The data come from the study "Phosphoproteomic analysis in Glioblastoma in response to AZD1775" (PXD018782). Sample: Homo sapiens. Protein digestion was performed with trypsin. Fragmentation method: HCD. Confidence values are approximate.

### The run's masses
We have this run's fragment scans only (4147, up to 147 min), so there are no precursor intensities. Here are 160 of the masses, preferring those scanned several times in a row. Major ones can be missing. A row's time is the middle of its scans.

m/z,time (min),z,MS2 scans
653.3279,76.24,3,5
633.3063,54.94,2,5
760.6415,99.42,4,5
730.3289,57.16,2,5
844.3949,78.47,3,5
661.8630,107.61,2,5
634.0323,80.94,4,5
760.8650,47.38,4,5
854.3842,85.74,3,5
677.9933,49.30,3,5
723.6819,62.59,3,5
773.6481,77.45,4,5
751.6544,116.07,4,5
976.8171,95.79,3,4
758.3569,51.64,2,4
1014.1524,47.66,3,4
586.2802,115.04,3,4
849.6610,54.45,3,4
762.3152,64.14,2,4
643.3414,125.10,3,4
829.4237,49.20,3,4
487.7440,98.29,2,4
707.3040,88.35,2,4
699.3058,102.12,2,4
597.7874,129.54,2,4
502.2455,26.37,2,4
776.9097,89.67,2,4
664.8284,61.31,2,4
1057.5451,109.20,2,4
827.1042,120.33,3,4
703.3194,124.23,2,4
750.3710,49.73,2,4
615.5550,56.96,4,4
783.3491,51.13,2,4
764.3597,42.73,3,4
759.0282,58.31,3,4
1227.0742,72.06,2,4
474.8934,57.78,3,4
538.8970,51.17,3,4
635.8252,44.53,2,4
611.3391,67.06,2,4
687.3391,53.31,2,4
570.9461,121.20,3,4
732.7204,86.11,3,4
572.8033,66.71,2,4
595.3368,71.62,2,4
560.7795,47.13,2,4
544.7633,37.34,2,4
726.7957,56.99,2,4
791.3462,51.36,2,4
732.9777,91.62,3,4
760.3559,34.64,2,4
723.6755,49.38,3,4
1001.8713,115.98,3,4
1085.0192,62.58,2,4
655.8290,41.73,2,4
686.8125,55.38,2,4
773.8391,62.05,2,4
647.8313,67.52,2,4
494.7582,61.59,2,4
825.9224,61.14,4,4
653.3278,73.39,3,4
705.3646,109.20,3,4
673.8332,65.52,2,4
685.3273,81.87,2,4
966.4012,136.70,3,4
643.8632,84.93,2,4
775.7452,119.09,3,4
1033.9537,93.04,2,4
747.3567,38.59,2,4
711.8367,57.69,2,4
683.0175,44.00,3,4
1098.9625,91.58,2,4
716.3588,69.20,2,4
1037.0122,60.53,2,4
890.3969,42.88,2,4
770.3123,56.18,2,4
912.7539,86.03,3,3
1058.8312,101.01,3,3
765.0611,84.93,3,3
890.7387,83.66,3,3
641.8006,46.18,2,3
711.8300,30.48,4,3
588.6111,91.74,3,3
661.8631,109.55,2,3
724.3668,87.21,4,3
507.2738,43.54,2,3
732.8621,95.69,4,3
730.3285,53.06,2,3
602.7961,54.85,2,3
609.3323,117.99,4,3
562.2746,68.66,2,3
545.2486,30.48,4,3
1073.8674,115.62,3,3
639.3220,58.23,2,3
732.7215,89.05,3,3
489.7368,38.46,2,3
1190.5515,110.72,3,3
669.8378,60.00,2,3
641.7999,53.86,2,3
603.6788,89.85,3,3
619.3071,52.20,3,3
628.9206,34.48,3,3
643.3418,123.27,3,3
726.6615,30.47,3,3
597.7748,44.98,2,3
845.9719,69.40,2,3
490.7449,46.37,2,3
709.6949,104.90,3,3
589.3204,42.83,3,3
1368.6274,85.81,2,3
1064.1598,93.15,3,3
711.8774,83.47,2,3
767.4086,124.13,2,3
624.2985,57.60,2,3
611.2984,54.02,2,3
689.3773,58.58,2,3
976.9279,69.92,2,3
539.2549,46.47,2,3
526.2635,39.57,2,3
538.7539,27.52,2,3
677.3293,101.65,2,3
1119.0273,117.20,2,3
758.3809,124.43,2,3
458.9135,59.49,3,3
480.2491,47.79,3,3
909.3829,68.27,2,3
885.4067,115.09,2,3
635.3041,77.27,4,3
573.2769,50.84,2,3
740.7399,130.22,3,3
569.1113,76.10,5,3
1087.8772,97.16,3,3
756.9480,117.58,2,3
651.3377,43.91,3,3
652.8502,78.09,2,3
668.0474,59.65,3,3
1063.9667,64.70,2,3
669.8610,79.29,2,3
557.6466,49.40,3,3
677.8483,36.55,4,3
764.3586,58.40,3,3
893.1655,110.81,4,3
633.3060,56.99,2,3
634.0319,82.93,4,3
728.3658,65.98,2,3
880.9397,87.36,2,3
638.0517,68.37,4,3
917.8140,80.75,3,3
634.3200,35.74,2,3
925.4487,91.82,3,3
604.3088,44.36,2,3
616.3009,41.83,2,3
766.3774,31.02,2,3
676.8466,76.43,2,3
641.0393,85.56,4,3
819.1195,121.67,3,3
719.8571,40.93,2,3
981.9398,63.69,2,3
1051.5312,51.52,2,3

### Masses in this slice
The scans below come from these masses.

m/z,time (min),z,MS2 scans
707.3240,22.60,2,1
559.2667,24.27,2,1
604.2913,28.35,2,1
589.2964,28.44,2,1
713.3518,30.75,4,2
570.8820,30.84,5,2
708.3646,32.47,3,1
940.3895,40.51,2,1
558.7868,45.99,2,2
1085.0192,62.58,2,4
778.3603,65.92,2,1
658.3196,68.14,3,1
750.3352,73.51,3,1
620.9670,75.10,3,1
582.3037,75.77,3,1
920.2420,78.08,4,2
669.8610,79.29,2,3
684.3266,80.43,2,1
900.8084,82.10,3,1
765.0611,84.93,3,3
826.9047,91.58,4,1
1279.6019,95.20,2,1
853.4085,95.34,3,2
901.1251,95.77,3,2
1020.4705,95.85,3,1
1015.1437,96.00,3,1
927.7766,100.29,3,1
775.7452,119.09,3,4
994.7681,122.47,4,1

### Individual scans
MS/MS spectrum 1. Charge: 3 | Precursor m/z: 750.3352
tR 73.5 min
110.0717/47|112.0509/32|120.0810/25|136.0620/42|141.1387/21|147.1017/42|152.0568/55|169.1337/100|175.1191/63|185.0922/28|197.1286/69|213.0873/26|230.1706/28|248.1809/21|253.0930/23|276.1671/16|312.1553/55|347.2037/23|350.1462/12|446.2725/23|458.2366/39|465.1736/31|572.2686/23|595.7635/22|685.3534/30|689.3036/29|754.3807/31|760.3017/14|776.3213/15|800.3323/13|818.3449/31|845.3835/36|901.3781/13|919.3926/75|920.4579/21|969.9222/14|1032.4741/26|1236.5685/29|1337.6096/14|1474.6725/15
Best hit: (tmt)-Y(ph)VLC(cam)PSTTPS(ph)PAQPADR (low) or (tmt)-Y(ph)VLC(cam)PSTT(ph)PSPAQPADR (very low) or (tmt)-Y(ph)VLC(cam)PS(ph)TTPSPAQPADR (very low) or (tmt)-Y(ph)VLC(cam)PST(ph)TPSPAQPADR (very low)
The site of the modification is ambiguous.
Matched peaks (first sequence):
175.1191	y1+
230.1706	intact tag
458.2366	y4+
572.2686	b2+
685.3534	b3+
754.3807	y7+
845.3835	b4+
920.4579	y9-H3PO4+

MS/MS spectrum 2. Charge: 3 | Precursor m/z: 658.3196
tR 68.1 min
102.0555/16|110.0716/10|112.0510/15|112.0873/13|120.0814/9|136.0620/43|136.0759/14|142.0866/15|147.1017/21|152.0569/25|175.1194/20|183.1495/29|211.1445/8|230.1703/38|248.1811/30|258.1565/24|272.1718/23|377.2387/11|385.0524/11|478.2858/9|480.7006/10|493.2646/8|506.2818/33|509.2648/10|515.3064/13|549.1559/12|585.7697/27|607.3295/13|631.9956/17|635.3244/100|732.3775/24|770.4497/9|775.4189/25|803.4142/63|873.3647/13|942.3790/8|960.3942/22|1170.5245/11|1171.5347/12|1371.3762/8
Best hit: (tmt)-FEEPAPLSY(ph)DSRPR (very high)
Matched peaks:
102.0555	immonium E
112.0873	immonium R-NH3
120.0814	immonium F
136.0759	immonium Y
175.1194	y1+
183.1495	int(PL-CO)
211.1445	int(PL)
230.1703	intact tag
258.1565	y4++
272.1718	y2+
377.2387	b1+
478.2858	a2+
480.7006	y7++
506.2818	b2+
515.3064	y4+
585.7697	y9++
607.3295	a3+
635.3244	b3+
732.3775	b4+
775.4189	a5+
803.4142	b5+
873.3647	y6+
942.3790	y7-H2O+
960.3942	y7+
1170.5245	y9+
1171.5347	y9+ 13C

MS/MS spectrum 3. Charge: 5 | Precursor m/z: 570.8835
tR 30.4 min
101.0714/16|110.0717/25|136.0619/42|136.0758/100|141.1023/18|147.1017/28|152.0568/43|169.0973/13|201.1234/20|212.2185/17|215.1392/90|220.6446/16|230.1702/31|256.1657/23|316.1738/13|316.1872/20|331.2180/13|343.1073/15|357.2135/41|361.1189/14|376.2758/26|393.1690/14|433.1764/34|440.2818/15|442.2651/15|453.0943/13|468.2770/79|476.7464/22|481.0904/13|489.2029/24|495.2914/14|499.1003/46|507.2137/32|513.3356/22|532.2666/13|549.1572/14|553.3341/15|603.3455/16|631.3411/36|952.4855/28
Best hit: (tmt)-THYPAQQGEYQTHQPVY(ph)HK(tmt) (high)
Matched peaks:
101.0714	immonium Q
110.0717	immonium H
136.0758	immonium Y
230.1702	intact tag
316.1738	b3++
331.2180	b1+
376.2758	y1+
440.2818	a2+
468.2770	b2+
476.7464	y5++
513.3356	y2+
532.2666	y6-NH3++
603.3455	a3+
631.3411	b3+
952.4855	y5+

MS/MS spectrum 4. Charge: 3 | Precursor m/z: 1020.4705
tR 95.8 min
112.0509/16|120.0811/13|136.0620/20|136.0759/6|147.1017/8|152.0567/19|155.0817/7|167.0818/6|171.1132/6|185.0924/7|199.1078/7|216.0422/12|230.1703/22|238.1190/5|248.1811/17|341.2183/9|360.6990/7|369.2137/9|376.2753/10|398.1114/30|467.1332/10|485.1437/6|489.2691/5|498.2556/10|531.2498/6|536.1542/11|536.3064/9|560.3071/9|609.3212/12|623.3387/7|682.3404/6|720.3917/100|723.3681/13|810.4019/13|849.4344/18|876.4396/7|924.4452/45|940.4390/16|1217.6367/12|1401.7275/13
Best hit: (tmt)-MQAYSNP(ox)GY(ph)SSFPSPTGLEPSC(cam)K(tmt) (very high)
Matched peaks:
120.0811	immonium F
136.0759	immonium Y
167.0818	int(PS-H2O)
171.1132	int(GL)
185.0924	int(PS)
199.1078	int(PT)
216.0422	immonium Y(ph)
230.1703	intact tag
360.6990	y4++
369.2137	int(PTGL)
376.2753	y1+
489.2691	b2+
498.2556	int(PTGLE)
536.3064	y2+
560.3071	b3+
609.3212	y9++
623.3387	y3+
720.3917	y4+
723.3681	b4+
810.4019	b5+
849.4344	y5+
924.4452	b6+
1217.6367	y9+
1401.7275	y11+

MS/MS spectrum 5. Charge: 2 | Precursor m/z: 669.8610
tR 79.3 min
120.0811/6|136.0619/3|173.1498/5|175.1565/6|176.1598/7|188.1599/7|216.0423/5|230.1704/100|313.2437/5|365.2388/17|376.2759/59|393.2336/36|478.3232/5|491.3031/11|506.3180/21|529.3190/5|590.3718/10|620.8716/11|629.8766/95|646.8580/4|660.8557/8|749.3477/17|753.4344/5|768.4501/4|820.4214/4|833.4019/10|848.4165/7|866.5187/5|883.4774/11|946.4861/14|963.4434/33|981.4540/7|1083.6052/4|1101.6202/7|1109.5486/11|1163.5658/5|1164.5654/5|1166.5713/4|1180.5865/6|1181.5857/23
Best hit: (tmt)-YPNPM(ox)DK(tmt) (very low)
Matched peaks:
230.1704	intact tag
365.2388	a1+
376.2759	y1+
393.2336	b1+
491.3031	y2+
660.8557	prec-H2O++
820.4214	a5+
848.4165	b5+
946.4861	y6+
963.4434	b6+

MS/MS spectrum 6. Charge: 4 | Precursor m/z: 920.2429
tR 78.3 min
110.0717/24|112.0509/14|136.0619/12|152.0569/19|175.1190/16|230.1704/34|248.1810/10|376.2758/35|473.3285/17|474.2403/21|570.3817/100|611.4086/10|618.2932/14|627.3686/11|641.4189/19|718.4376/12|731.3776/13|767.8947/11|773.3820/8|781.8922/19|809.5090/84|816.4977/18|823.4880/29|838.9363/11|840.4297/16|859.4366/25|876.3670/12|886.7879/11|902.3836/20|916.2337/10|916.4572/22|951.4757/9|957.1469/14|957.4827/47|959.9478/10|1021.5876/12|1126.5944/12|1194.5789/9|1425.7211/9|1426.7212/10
Best hit: (tmt)-EDGSLQGPIGNQHIY(ph)QPVGK(tmt)PDPAAPPK(tmt) (very high)
Matched peaks:
110.0717	immonium H
230.1704	intact tag
376.2758	y1+
473.3285	y2+
474.2403	b2+
570.3817	y3+
611.4086	int(PVGK(tmt))
618.2932	b4+
627.3686	int(GK(tmt)PD)
641.4189	y4+
718.4376	y10++
731.3776	b5+
773.3820	b13-NH3++
781.8922	b13++
809.5090	y6+
816.4977	y12++
823.4880	int(PVGK(tmt)PD)
859.4366	b6+
916.4572	b7+
957.1469	b22+++
957.4827	b22+++ 13C
959.9478	b15++
1021.5876	y8+
1126.5944	b9+
1425.7211	b12+
1426.7212	b12+ 13C

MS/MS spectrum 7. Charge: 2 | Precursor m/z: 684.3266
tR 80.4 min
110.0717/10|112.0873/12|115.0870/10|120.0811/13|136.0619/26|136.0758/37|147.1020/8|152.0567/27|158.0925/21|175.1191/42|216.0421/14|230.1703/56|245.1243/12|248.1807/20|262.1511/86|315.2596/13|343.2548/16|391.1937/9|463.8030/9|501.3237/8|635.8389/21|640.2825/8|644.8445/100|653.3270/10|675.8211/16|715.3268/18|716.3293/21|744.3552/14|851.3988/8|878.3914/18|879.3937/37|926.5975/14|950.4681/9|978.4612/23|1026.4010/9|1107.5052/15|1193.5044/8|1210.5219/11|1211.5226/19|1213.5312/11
Best hit: (tmt)-IY(ph)EYVESR (very high)
Matched peaks:
112.0873	immonium R-NH3
136.0758	immonium Y
158.0925	y1-NH3+
175.1191	y1+
216.0421	immonium Y(ph)
230.1703	intact tag
245.1243	y2-NH3+
262.1511	y2+
315.2596	a1+
343.2548	b1+
391.1937	y3+
653.3270	y5+
715.3268	b3+
878.3914	b4+

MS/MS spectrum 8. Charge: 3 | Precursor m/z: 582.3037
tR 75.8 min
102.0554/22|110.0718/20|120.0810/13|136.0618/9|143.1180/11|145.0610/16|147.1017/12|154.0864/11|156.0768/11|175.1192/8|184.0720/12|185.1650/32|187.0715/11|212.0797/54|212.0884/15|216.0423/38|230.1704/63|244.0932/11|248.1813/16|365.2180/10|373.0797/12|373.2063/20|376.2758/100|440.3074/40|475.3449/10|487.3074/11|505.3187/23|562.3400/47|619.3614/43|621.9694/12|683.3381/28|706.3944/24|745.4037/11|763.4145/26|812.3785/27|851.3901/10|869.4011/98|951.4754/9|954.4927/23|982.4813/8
Best hit: (tmt)-PLY(ph)EGLGSGGEK(tmt) (very high)
Matched peaks:
102.0554	immonium E
145.0610	int(GS)
187.0715	int(EG)
216.0423	immonium Y(ph)
230.1704	intact tag
244.0932	int(GGE)
373.0797	int(Y(ph)E)
373.2063	y6-H2O++
376.2758	y1+
440.3074	b2+
487.3074	y2-H2O+
505.3187	y2+
562.3400	y3+
619.3614	y4+
683.3381	b3+
706.3944	y5+
745.4037	y6-H2O+
763.4145	y6+
812.3785	b4+
851.3901	b5-H2O+
869.4011	b5+
954.4927	a6+
982.4813	b6+

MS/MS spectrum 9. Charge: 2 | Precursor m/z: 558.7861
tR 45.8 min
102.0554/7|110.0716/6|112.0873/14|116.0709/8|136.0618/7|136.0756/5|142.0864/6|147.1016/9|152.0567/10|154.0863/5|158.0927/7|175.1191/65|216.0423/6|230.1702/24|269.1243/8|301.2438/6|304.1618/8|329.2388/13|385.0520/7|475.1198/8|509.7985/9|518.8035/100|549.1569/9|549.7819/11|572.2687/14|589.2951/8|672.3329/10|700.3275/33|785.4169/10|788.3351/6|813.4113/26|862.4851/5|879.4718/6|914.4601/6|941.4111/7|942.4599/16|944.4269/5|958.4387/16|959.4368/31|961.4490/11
Best hit: (tmt)-VFGS(ph)LER (high)
Matched peaks:
102.0554	immonium E
112.0873	immonium R-NH3
158.0927	y1-NH3+
175.1191	y1+
230.1702	intact tag
301.2438	a1+
304.1618	y2+
329.2388	b1+
509.7985	prec-H3PO4++
549.7819	prec-H2O++
672.3329	a4+
700.3275	b4+
785.4169	a5+
788.3351	y6+
813.4113	b5+
914.4601	a6+
942.4599	b6+

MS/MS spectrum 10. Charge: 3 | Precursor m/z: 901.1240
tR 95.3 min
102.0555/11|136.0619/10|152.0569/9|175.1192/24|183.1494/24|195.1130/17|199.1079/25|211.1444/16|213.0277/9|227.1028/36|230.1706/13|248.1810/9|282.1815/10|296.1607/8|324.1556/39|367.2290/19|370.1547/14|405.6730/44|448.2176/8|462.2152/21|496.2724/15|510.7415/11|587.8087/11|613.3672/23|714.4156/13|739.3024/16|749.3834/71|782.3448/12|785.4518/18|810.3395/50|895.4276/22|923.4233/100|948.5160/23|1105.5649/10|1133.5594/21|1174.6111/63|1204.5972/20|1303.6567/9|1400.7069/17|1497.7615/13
Best hit: (tmt)-HEY(ph)ALPLAPPEPEYATPIVER (very high)
Matched peaks:
102.0555	immonium E
175.1192	y1+
183.1494	int(LP-CO)
195.1130	int(PP)
199.1079	int(TP)
211.1444	int(LP)
227.1028	int(PE)
230.1706	intact tag
282.1815	int(ALP)
324.1556	int(PPE)
367.2290	b1+
370.1547	b3++
405.6730	b4++
462.2152	b5++
496.2724	b2+
510.7415	b6++
587.8087	y10++
613.3672	y5+
714.4156	y6+
739.3024	b3+
749.3834	y13++
782.3448	a4+
785.4518	y7+
810.3395	b4+
895.4276	a5+
923.4233	b5+
948.5160	y8+
1105.5649	a7+
1133.5594	b7+
1174.6111	y10+
1204.5972	b8+
1303.6567	y11+
1400.7069	y12+
1497.7615	y13+

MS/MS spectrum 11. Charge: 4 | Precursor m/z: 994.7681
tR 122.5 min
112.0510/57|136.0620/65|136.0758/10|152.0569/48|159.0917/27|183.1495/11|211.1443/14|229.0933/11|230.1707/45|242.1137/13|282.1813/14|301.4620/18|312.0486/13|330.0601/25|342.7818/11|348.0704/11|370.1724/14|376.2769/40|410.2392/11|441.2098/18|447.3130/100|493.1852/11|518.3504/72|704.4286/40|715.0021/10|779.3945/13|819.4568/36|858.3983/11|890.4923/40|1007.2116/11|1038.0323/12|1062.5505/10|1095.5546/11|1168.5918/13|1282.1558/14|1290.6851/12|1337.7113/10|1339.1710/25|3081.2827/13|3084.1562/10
Best hit: (ac)-AQQAADK(tmt)Y(ph)LYVDK(tmt)NFINNPLAQADWAAK(tmt) (low) or (ac)-AQQAADK(tmt)YLY(ph)VDK(tmt)NFINNPLAQADWAAK(tmt) (very low)
The site of the modification is ambiguous.
Matched peaks (first sequence):
136.0758	immonium Y
159.0917	immonium W
183.1495	int(PL-CO)
211.1443	int(PL)
229.0933	int(NN)
230.1707	intact tag
242.1137	b2+
282.1813	int(PLA)
370.1724	b3+
376.2769	y1+
410.2392	int(PLAQ)
441.2098	b4+
447.3130	y2+
518.3504	y3+
704.4286	y4+
779.3945	b15+++
819.4568	y5+
890.4923	y6+
1038.0323	b13++
1168.5918	b15++
1282.1558	b17++
1339.1710	b18++

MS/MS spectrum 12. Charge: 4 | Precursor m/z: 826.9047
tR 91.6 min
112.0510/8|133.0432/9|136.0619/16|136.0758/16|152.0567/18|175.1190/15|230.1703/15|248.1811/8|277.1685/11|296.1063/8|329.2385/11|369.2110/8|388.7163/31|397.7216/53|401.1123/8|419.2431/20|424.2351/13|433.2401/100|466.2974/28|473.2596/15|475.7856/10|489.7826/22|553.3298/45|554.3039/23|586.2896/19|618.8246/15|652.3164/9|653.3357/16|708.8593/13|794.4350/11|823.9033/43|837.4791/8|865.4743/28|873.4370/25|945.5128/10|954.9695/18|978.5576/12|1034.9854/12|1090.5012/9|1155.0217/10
Best hit: (tmt)-VHSPSGALEEC(cam)YVTEIDQDK(tmt)Y(ph)AVR (very high)
Matched peaks:
133.0432	immonium C(cam)
136.0758	immonium Y
175.1190	y1+
230.1703	intact tag
277.1685	b3++
329.2385	b1+
369.2110	b5++
388.7163	b6-H2O++
397.7216	b6++
424.2351	b7-H2O++
433.2401	b7++
466.2974	b2+
473.2596	y5++
489.7826	b8++
553.3298	b3+
554.3039	b9++
586.2896	y7-NH3++
618.8246	b10++
652.3164	y8++
708.8593	y9++
794.4350	b6+
823.9033	y11++
837.4791	a7+
865.4743	b7+
873.4370	y12++
945.5128	y5+
954.9695	y13++
978.5576	b8+
1034.9854	y14++
1090.5012	y15-H2O++
1155.0217	y16-H2O++

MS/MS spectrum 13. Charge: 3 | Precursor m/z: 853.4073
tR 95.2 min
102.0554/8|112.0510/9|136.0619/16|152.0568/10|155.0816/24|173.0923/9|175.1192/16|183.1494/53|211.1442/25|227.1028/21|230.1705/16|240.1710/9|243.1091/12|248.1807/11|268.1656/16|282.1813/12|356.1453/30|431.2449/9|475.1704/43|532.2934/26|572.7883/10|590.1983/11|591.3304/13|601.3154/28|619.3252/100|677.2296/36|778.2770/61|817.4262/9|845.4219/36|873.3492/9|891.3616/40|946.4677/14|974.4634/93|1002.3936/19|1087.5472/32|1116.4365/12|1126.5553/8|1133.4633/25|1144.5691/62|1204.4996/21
Best hit: (tmt)-SNTSPEELGPLANQLTSDY(ph)GR (very high)
Matched peaks:
102.0554	immonium E
155.0816	int(GP)
175.1192	y1+
183.1494	int(PL-CO)
211.1442	int(PL)
227.1028	int(PE)
230.1705	intact tag
243.1091	int(NQ)
268.1656	int(LGP)
282.1813	int(PLA)
356.1453	int(PEE)
431.2449	b2+
475.1704	y3+
532.2934	b3+
590.1983	y4+
591.3304	a4+
601.3154	b4-H2O+
619.3252	b4+
677.2296	y5+
778.2770	y6+
817.4262	a6+
845.4219	b6+
873.3492	y7-H2O+
891.3616	y7+
946.4677	a7+
974.4634	b7+
1002.3936	y8-NH3+
1087.5472	b8+
1116.4365	y9-NH3+
1126.5553	b9-H2O+
1133.4633	y9+
1144.5691	b9+
1204.4996	y10+

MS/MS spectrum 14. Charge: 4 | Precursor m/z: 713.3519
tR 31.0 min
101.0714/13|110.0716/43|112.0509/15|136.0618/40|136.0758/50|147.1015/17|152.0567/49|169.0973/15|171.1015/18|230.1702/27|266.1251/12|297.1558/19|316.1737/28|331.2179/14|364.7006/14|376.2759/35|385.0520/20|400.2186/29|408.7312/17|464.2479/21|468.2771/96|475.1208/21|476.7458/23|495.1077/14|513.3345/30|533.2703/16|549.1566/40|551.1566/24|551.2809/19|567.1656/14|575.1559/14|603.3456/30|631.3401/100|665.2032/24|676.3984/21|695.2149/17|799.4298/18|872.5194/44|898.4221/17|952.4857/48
Same neutral mass as scan 3, at another charge. A modification may sit on another residue here, which would move the fragments between the two sites. Shared peaks include that scan's b1+, b2+, b3+, b3++, y1+ and y2+.
Best hit: (tmt)-THYPAQQGEY(ph)QTHQPVYHK(tmt) (low) or (tmt)-THYPAQQGEYQTHQPVY(ph)HK(tmt) (very low) or (tmt)-THYPAQQGEYQT(ph)HQPVYHK(tmt) (very low)
The site of the modification is ambiguous.
Matched peaks (first sequence):
101.0714	immonium Q
110.0716	immonium H
136.0758	immonium Y
169.0973	int(PA)
230.1702	intact tag
266.1251	int(HQ)
297.1558	int(PAQ)
316.1737	b3++
331.2179	b1+
364.7006	b4++
376.2759	y1+
400.2186	b5++
464.2479	b6++
468.2771	b2+
513.3345	y2+
603.3456	a3+
631.3401	b3+
676.3984	y3+
799.4298	b5+
872.5194	y5+
898.4221	y12++

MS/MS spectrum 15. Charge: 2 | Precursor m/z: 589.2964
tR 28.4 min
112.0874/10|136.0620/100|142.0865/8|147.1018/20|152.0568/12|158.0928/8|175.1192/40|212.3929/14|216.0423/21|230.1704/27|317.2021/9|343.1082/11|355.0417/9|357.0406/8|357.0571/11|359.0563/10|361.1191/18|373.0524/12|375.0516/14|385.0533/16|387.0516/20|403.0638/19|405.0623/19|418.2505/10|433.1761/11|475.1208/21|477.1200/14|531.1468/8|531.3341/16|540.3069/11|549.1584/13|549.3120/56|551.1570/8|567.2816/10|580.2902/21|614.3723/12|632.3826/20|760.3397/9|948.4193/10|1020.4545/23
Best hit: (tmt)-STLTY(ph)QR (very high)
Matched peaks:
112.0874	immonium R-NH3
158.0928	y1-NH3+
175.1192	y1+
216.0423	immonium Y(ph)
230.1704	intact tag
317.2021	b1+
418.2505	b2+
531.3341	b3+
540.3069	prec-H3PO4++
580.2902	prec-H2O++
614.3723	b4-H2O+
632.3826	b4+
760.3397	y5+

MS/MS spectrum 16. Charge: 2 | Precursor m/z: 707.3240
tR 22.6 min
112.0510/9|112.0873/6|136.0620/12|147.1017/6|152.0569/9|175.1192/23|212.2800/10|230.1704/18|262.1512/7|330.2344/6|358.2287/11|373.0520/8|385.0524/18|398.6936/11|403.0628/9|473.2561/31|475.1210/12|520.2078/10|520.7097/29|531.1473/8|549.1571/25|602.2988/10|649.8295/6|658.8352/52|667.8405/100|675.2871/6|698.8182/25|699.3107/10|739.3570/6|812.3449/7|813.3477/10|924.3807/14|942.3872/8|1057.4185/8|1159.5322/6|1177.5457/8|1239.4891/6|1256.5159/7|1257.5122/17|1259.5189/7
Best hit: (tmt)-QDEHGY(ph)ISR (very high)
Matched peaks:
112.0873	immonium R-NH3
175.1192	y1+
230.1704	intact tag
262.1512	y2+
330.2344	a1+
358.2287	b1+
398.6936	b5++
473.2561	b2+
520.2078	b6++
602.2988	b3+
675.2871	y5+
739.3570	b4+
812.3449	y6+

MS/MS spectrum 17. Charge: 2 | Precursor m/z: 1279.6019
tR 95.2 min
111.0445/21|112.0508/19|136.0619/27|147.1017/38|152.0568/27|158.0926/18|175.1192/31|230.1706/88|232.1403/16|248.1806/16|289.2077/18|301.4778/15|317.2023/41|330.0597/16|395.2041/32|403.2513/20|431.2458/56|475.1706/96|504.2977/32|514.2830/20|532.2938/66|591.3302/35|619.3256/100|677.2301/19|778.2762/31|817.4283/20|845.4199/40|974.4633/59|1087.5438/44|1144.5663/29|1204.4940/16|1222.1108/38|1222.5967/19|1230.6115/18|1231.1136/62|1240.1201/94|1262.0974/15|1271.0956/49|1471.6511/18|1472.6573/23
Same neutral mass as scan 13, in a different charge state and at about the same time. Shared peaks include scan 13's b7+, b8+, b9+, y1+, y3+, y5+, y6+ and y10+.
Best hit: (tmt)-SNTSPEELGPLANQLTSDY(ph)GR (very high)
Matched peaks:
158.0926	y1-NH3+
175.1192	y1+
230.1706	intact tag
232.1403	y2+
289.2077	a1+
317.2023	b1+
403.2513	a2+
431.2458	b2+
475.1706	y3+
504.2977	a3+
514.2830	b3-H2O+
532.2938	b3+
591.3302	a4+
619.3256	b4+
677.2301	y5+
778.2762	y6+
817.4283	a6+
845.4199	b6+
974.4633	b7+
1087.5438	b8+
1144.5663	b9+
1204.4940	y10+
1230.6115	prec-H3PO4++
1271.0956	prec-NH3++
1471.6511	y13+
1472.6573	y13+ 13C

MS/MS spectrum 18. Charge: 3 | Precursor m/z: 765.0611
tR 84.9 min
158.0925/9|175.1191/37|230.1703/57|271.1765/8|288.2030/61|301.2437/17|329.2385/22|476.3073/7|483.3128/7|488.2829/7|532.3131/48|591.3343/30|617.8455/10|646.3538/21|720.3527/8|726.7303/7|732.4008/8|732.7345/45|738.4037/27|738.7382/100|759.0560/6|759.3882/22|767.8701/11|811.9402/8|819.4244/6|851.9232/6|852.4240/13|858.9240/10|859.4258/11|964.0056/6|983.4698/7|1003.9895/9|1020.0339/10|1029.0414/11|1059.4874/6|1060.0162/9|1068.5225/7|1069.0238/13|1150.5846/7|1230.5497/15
Best hit: (tmt)-VFDK(tmt)DGNGY(ph)ISAAELR (very high)
Matched peaks:
158.0925	y1-NH3+
175.1191	y1+
230.1703	intact tag
271.1765	y2-NH3+
288.2030	y2+
301.2437	a1+
329.2385	b1+
476.3073	b2+
488.2829	y4+
532.3131	b5++
591.3343	b3+
617.8455	b7++
646.3538	y6+
732.4008	prec-H3PO4+++
759.0560	prec-H2O+++
759.3882	prec-NH3+++
767.8701	b9++
851.9232	y13++
852.4240	y13++ 13C
858.9240	b11-H2O++
859.4258	b11-H2O++ 13C
1059.4874	y9+
1230.5497	y11+

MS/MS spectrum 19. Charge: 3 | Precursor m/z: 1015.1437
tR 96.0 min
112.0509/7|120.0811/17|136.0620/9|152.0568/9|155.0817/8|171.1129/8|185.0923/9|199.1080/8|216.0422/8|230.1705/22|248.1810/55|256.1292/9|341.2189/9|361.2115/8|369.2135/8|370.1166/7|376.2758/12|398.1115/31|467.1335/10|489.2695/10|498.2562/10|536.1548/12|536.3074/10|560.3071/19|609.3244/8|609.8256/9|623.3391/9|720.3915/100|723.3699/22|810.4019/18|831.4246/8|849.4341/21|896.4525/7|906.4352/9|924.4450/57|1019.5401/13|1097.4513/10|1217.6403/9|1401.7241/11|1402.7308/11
Relative to scan 4, the neutral mass is about 15.98 Da lighter. Shared peaks include that scan's y1+, y2+, y3+, y4+, y5+, y9+, y9++ and y11+.
Best hit: (tmt)-MQAYSNPGY(ph)SSFPSPTGLEPSC(cam)K(tmt) (moderate) or (tmt)-MQAYSNPGYS(ph)SFPSPTGLEPSC(cam)K(tmt) (very low) or (tmt)-MQAYSNPGYSS(ph)FPSPTGLEPSC(cam)K(tmt) (very low)
The site of the modification is ambiguous.
Matched peaks (first sequence):
120.0811	immonium F
155.0817	int(PG)
171.1129	int(GL)
185.0923	int(PS)
199.1080	int(PT)
216.0422	immonium Y(ph)
230.1705	intact tag
256.1292	int(PTG)
361.2115	b1+
369.2135	int(PTGL)
376.2758	y1+
398.1115	int(PGY(ph))
489.2695	b2+
498.2562	int(PTGLE)
536.3074	y2+
560.3071	b3+
609.3244	y9++
609.8256	y9++ 13C
623.3391	y3+
720.3915	y4+
723.3699	b4+
810.4019	b5+
831.4246	y5-H2O+
849.4341	y5+
896.4525	a6+
906.4352	b6-H2O+
924.4450	b6+
1019.5401	y7+
1217.6403	y9+
1401.7241	y11+
1402.7308	y11+ 13C

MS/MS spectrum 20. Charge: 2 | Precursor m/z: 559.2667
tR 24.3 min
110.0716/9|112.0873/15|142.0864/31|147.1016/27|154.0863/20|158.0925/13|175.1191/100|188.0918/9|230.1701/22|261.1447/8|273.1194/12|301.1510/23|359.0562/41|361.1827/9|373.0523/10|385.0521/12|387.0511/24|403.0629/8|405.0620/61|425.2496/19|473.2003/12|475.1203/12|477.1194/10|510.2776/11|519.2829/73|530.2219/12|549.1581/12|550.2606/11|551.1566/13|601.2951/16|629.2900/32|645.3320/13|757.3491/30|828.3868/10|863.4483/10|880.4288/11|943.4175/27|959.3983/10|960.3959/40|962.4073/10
Best hit: (tmt)-Y(ph)GVQADR (very high)
Matched peaks:
112.0873	immonium R-NH3
158.0925	y1-NH3+
175.1191	y1+
230.1701	intact tag
273.1194	y2-NH3+
361.1827	y3+
473.2003	b1+
510.2776	prec-H3PO4++
530.2219	b2+
550.2606	prec-H2O++
601.2951	a3+
629.2900	b3+
645.3320	y6+
757.3491	b4+
828.3868	b5+
943.4175	b6+

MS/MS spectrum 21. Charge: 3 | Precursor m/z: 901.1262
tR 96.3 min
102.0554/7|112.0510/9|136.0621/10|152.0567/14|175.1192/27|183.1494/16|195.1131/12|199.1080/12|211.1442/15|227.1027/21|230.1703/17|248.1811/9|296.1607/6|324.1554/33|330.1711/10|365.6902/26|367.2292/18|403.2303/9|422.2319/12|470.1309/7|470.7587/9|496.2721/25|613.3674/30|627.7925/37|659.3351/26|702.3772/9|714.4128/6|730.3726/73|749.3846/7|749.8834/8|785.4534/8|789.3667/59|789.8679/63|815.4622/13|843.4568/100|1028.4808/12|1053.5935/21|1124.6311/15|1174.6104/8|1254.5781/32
The same precursor as scan 10. A modification may sit on another residue here, which would move the fragments between the two sites. The peaks in common include scan 10's b1+, b2+, y1+, y5+, y6+ and y7+.
Best hit: (tmt)-HEYALPLAPPEPEY(ph)ATPIVER (very high)
Matched peaks:
102.0554	immonium E
175.1192	y1+
183.1494	int(LP-CO)
195.1131	int(PP)
199.1080	int(TP)
211.1442	int(LP)
227.1027	int(PE)
230.1703	intact tag
324.1554	int(PPE)
330.1711	b3++
365.6902	b4++
367.2292	b1+
403.2303	y3+
422.2319	b5++
470.1309	int(PEY(ph))
470.7587	b6++
496.2721	b2+
613.3674	y5+
627.7925	y10++
659.3351	b3+
702.3772	a4+
714.4128	y6+
730.3726	b4+
785.4534	y7+
789.3667	y13++
789.8679	y13++ 13C
815.4622	a5+
843.4568	b5+
1028.4808	y8+
1053.5935	b7+
1124.6311	b8+
1254.5781	y10+

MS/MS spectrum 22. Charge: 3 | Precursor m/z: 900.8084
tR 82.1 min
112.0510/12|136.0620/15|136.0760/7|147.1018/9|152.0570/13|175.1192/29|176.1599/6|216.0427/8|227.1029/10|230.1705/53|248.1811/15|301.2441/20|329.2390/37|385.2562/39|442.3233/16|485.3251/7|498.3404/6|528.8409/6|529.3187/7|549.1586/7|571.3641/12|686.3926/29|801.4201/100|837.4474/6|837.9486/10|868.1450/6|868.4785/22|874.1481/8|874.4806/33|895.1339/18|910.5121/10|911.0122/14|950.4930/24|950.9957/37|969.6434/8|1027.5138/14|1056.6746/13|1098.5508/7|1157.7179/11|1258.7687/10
Best hit: (tmt)-VLEDDPEATY(ph)TTSGGK(tmt)IPIR (high) or (tmt)-VLEDDPEAT(ph)YTTSGGK(tmt)IPIR (very low)
The site of the modification is ambiguous.
Matched peaks (first sequence):
136.0760	immonium Y
175.1192	y1+
216.0427	immonium Y(ph)
227.1029	int(PE)
230.1705	intact tag
301.2441	a1+
329.2390	b1+
385.2562	y3+
442.3233	b2+
485.3251	y7++
498.3404	y4+
528.8409	y8++
571.3641	b3+
686.3926	b4+
801.4201	b5+
837.4474	y13++
837.9486	y13++ 13C
868.1450	prec-H3PO4+++
895.1339	prec-NH3+++
950.4930	y15++
950.9957	y15++ 13C
969.6434	y7+
1027.5138	b7+
1056.6746	y8+
1098.5508	b8+
1157.7179	y9+
1258.7687	y10+

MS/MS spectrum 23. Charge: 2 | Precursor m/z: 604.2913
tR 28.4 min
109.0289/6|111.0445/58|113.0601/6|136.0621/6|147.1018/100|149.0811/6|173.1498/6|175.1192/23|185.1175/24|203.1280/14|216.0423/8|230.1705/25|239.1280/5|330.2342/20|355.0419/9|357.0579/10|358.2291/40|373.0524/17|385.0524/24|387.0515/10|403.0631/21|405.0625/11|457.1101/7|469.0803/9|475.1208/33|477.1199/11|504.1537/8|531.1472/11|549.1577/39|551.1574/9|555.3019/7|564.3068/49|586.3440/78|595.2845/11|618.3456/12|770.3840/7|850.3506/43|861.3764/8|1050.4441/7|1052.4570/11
Best hit: (tmt)-QPYY(ph)ATR (high)
Matched peaks:
175.1192	y1+
216.0423	immonium Y(ph)
230.1705	intact tag
330.2342	a1+
358.2291	b1+
504.1537	int(PYY(ph))
555.3019	prec-H3PO4++
595.2845	prec-H2O++
618.3456	b3+
850.3506	y6+
861.3764	b4+

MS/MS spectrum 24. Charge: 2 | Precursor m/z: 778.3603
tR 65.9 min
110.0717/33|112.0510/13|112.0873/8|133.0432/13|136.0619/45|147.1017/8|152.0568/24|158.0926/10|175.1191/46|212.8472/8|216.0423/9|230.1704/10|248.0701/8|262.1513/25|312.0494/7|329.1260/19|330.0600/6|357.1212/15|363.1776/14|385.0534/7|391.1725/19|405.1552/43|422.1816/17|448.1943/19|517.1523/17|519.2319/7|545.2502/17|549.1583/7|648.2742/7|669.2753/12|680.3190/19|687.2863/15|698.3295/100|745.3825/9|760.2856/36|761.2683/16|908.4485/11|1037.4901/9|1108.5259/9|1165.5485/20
Best hit: no reliable match

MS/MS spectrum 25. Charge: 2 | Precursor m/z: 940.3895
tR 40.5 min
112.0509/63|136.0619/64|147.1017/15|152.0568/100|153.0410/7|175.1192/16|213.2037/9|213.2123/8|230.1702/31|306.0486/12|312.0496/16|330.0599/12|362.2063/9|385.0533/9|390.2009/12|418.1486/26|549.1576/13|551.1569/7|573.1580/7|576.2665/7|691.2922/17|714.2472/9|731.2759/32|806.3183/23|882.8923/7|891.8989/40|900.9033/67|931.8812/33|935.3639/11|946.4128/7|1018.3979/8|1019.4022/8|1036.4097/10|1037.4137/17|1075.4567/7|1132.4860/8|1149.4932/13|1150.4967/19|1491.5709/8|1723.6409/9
Best hit: (tmt)-C(cam)GEDDETIPSEY(ph)R (very high)
Matched peaks:
175.1192	y1+
230.1702	intact tag
362.2063	a1+
390.2009	b1+
418.1486	y2+
576.2665	b3+
691.2922	b4+
714.2472	y5-NH3+
731.2759	y5+
806.3183	b5+
935.3639	b6+
1018.3979	b7-H2O+
1019.4022	b7-H2O+ 13C
1036.4097	b7+
1149.4932	b8+

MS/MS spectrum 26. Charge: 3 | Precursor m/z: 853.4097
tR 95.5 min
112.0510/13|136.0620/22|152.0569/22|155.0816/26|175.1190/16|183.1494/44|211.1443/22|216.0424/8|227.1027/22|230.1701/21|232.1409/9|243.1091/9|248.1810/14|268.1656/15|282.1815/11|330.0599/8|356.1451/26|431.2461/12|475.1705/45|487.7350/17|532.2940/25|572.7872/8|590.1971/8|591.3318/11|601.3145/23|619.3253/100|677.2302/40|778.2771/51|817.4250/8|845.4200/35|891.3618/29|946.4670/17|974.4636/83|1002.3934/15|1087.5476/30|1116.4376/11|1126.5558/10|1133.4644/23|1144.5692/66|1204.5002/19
The same precursor as scan 13 and at about the same time. The peaks in common include that scan's y1+, y3+, y4+, y5+, y6+, y7+, y9+ and y10+.
Best hit: (tmt)-SNTSPEELGPLANQLTSDY(ph)GR (very high)
Matched peaks:
155.0816	int(GP)
175.1190	y1+
183.1494	int(PL-CO)
211.1443	int(PL)
216.0424	immonium Y(ph)
227.1027	int(PE)
230.1701	intact tag
232.1409	y2+
243.1091	int(NQ)
268.1656	int(LGP)
282.1815	int(PLA)
356.1451	int(PEE)
431.2461	b2+
475.1705	y3+
532.2940	b3+
590.1971	y4+
591.3318	a4+
601.3145	b4-H2O+
619.3253	b4+
677.2302	y5+
778.2771	y6+
817.4250	a6+
845.4200	b6+
891.3618	y7+
946.4670	a7+
974.4636	b7+
1002.3934	y8-NH3+
1087.5476	b8+
1116.4376	y9-NH3+
1126.5558	b9-H2O+
1133.4644	y9+
1144.5692	b9+
1204.5002	y10+

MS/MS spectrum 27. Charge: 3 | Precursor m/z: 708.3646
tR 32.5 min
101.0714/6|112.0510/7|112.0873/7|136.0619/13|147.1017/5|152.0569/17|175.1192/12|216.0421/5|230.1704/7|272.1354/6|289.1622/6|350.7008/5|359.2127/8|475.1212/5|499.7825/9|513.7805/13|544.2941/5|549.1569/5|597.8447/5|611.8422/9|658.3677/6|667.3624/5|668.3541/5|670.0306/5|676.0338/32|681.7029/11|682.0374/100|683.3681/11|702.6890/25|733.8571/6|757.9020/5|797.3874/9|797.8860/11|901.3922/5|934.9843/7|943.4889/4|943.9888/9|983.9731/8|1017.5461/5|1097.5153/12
Best hit: (tmt)-EGQRPTQPVY(ph)QIQNR (high)
Matched peaks:
101.0714	immonium Q
112.0873	immonium R-NH3
175.1192	y1+
216.0421	immonium Y(ph)
230.1704	intact tag
272.1354	y2-NH3+
289.1622	y2+
350.7008	b4++
359.2127	b1+
513.7805	b7++
544.2941	b3+
611.8422	b9++
658.3677	y5+
683.3681	b4-NH3+
702.6890	prec-NH3+++
797.3874	b11++
797.8860	b11++ 13C
901.3922	y6+
1097.5153	y8+

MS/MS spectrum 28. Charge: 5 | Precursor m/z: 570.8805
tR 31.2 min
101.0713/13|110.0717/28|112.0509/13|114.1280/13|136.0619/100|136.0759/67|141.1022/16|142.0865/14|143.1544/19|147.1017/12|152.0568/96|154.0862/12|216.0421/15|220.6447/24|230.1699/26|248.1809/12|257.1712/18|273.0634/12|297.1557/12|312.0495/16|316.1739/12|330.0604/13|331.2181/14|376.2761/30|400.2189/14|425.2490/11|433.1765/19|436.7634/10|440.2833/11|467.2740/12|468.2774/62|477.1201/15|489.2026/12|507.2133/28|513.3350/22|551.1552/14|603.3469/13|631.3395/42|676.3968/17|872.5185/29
The same precursor as scan 3. A modification may sit on another residue here, which would move the fragments between the two sites. The peaks in common include that scan's b1+, b2+, b3+, b3++, y1+ and y2+.
Best hit: (tmt)-THYPAQQGEY(ph)QTHQPVYHK(tmt) (moderate) or (tmt)-THYPAQQGEYQT(ph)HQPVYHK(tmt) (very low)
The site of the modification is ambiguous.
Matched peaks (first sequence):
101.0713	immonium Q
110.0717	immonium H
136.0759	immonium Y
216.0421	immonium Y(ph)
230.1699	intact tag
257.1712	y2++
297.1557	int(PAQ)
316.1739	b3++
331.2181	b1+
376.2761	y1+
400.2189	b5++
436.7634	y5++
440.2833	a2+
468.2774	b2+
513.3350	y2+
603.3469	a3+
631.3395	b3+
676.3968	y3+
872.5185	y5+

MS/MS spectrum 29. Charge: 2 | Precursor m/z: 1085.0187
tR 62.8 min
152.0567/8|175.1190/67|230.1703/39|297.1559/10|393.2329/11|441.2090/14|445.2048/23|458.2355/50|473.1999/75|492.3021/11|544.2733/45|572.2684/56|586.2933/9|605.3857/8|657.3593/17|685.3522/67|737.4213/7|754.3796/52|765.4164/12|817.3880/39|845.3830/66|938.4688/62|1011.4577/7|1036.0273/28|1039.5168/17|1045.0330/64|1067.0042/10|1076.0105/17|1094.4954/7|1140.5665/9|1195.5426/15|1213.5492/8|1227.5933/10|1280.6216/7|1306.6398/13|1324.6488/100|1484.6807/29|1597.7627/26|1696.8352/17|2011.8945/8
Best hit: (tmt)-Y(ph)VLC(cam)PSTTPSPAQPADR (very high)
Matched peaks:
175.1190	y1+
230.1703	intact tag
297.1559	int(PAQ)
441.2090	y4-NH3+
445.2048	a1+
458.2355	y4+
473.1999	b1+
544.2733	a2+
572.2684	b2+
586.2933	y5+
657.3593	a3+
685.3522	b3+
754.3796	y7+
817.3880	a4+
845.3830	b4+
938.4688	y9+
1011.4577	b6-H2O+
1036.0273	prec-H3PO4++
1039.5168	y10+
1076.0105	prec-H2O++
1140.5665	y11+
1213.5492	b8-H2O+
1227.5933	y12+
1306.6398	y13-H2O+
1324.6488	y13+
1484.6807	y14+
1597.7627	y15+
1696.8352	y16+

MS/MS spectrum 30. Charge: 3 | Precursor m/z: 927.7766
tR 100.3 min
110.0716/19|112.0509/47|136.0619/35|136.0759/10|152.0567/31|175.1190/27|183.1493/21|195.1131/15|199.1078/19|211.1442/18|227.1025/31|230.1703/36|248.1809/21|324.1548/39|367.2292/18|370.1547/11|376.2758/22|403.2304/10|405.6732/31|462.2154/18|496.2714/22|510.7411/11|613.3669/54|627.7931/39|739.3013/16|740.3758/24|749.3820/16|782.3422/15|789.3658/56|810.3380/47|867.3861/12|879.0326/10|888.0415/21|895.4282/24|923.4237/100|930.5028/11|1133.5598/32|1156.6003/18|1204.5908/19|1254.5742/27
Relative to scan 21, this peptide measures about 79.95 Da heavier. The peaks in common include that scan's b1+, b2+, y1+, y3+, y5+, y10+, y10++ and y13++. Shifted by that mass, divided by the ion's charge: scan 21's b3+ to 739.3013, b3++ to 370.1547, b4+ to 810.3380, b4++ to 405.6732, b5+ to 923.4237.
Best hit: (tmt)-HEY(ph)ALPLAPPEPEYAT(ph)PIVER (very high)
Matched peaks:
110.0716	immonium H
136.0759	immonium Y
175.1190	y1+
183.1493	int(LP-CO)
195.1131	int(PP)
199.1078	int(PE-CO)
211.1442	int(LP)
227.1025	int(PE)
230.1703	intact tag
324.1548	int(PPE)
367.2292	b1+
370.1547	b3++
403.2304	y3+
405.6732	b4++
462.2154	b5++
496.2714	b2+
510.7411	b6++
613.3669	y5+
627.7931	y10++
739.3013	b3+
740.3758	y13-H3PO4++
782.3422	a4+
789.3658	y13++
810.3380	b4+
895.4282	a5+
923.4237	b5+
930.5028	y8-H3PO4+
1133.5598	b7+
1156.6003	y10-H3PO4+
1204.5908	b8+
1254.5742	y10+

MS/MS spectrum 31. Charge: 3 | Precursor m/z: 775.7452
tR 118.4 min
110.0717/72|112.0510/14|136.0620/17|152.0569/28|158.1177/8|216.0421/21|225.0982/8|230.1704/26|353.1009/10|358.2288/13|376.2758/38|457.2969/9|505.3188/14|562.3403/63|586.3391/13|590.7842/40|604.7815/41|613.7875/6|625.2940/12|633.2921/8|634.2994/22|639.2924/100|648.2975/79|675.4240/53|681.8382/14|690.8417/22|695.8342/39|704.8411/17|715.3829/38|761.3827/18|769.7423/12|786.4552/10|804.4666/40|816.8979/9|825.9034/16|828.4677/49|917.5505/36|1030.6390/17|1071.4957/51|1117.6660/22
Best hit: (tmt)-QVEELY(ph)HSLLELGEK(tmt) (very high)
Matched peaks:
110.0717	immonium H
216.0421	immonium Y(ph)
225.0982	int(HS)
230.1704	intact tag
358.2288	b1+
376.2758	y1+
457.2969	b2+
505.3188	y2+
562.3403	y3+
586.3391	b3+
604.7815	b7++
639.2924	b8-H2O++
648.2975	b8++
675.4240	y4+
695.8342	b9-H2O++
704.8411	b9++
715.3829	b4+
761.3827	b10++
769.7423	prec-H2O+++
786.4552	y5-H2O+
804.4666	y5+
816.8979	b11-H2O++
825.9034	b11++
828.4677	b5+
917.5505	y6+
1030.6390	y7+
1071.4957	b6+
1117.6660	y8+

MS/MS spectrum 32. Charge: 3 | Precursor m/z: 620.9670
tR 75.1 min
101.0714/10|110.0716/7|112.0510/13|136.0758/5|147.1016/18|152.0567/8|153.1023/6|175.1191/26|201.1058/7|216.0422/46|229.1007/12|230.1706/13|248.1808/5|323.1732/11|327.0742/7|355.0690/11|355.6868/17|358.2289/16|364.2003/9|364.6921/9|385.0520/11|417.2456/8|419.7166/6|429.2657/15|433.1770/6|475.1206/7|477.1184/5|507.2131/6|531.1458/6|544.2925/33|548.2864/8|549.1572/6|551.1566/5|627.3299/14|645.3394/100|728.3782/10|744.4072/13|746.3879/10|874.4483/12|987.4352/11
Best hit: (tmt)-QADTTQY(ph)VPMLER (very high)
Matched peaks:
101.0714	immonium Q
136.0758	immonium Y
175.1191	y1+
201.1058	int(PM-CO)
216.0422	immonium Y(ph)
229.1007	int(PM)
230.1706	intact tag
323.1732	y5++
358.2289	b1+
417.2456	y3+
429.2657	b2+
544.2925	b3+
548.2864	y4+
627.3299	b4-H2O+
645.3394	b4+
728.3782	b5-H2O+
744.4072	y6+
746.3879	b5+
874.4483	b6+
987.4352	y7+

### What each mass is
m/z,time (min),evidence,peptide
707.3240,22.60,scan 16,(tmt)-QDEHGY(ph)ISR
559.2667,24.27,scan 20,(tmt)-Y(ph)GVQADR
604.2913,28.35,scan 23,(tmt)-QPYY(ph)ATR
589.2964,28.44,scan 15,(tmt)-STLTY(ph)QR
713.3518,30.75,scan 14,(tmt)-THYPAQQGEY(ph)QTHQPVYHK(tmt) (site uncertain)
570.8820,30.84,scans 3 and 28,(tmt)-THYPAQQGEYQTHQPVY(ph)HK(tmt)
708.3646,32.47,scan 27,(tmt)-EGQRPTQPVY(ph)QIQNR
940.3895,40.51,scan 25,(tmt)-C(cam)GEDDETIPSEY(ph)R
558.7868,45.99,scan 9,(tmt)-VFGS(ph)LER
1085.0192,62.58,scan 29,(tmt)-Y(ph)VLC(cam)PSTTPSPAQPADR
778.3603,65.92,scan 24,unlabelled
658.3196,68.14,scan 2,(tmt)-FEEPAPLSY(ph)DSRPR
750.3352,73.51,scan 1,(tmt)-Y(ph)VLC(cam)PSTTPS(ph)PAQPADR (site uncertain)
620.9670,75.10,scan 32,(tmt)-QADTTQY(ph)VPMLER
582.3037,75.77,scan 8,(tmt)-PLY(ph)EGLGSGGEK(tmt)
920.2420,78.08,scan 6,(tmt)-EDGSLQGPIGNQHIY(ph)QPVGK(tmt)PDPAAPPK(tmt)
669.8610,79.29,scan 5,(tmt)-YPNPM(ox)DK(tmt) (only a guess)
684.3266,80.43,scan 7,(tmt)-IY(ph)EYVESR
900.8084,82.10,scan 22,(tmt)-VLEDDPEATY(ph)TTSGGK(tmt)IPIR (site uncertain)
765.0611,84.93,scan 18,(tmt)-VFDK(tmt)DGNGY(ph)ISAAELR
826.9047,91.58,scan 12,(tmt)-VHSPSGALEEC(cam)YVTEIDQDK(tmt)Y(ph)AVR
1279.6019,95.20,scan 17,(tmt)-SNTSPEELGPLANQLTSDY(ph)GR
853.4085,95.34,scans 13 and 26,(tmt)-SNTSPEELGPLANQLTSDY(ph)GR
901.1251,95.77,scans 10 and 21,(tmt)-HEYALPLAPPEPEY(ph)ATPIVER
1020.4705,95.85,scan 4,(tmt)-MQAYSNP(ox)GY(ph)SSFPSPTGLEPSC(cam)K(tmt)
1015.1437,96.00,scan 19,(tmt)-MQAYSNPGY(ph)SSFPSPTGLEPSC(cam)K(tmt) (site uncertain)
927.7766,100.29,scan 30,(tmt)-HEY(ph)ALPLAPPEPEYAT(ph)PIVER
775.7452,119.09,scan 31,(tmt)-QVEELY(ph)HSLLELGEK(tmt)
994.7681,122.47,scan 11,(ac)-AQQAADK(tmt)Y(ph)LYVDK(tmt)NFINNPLAQADWAAK(tmt) (site uncertain)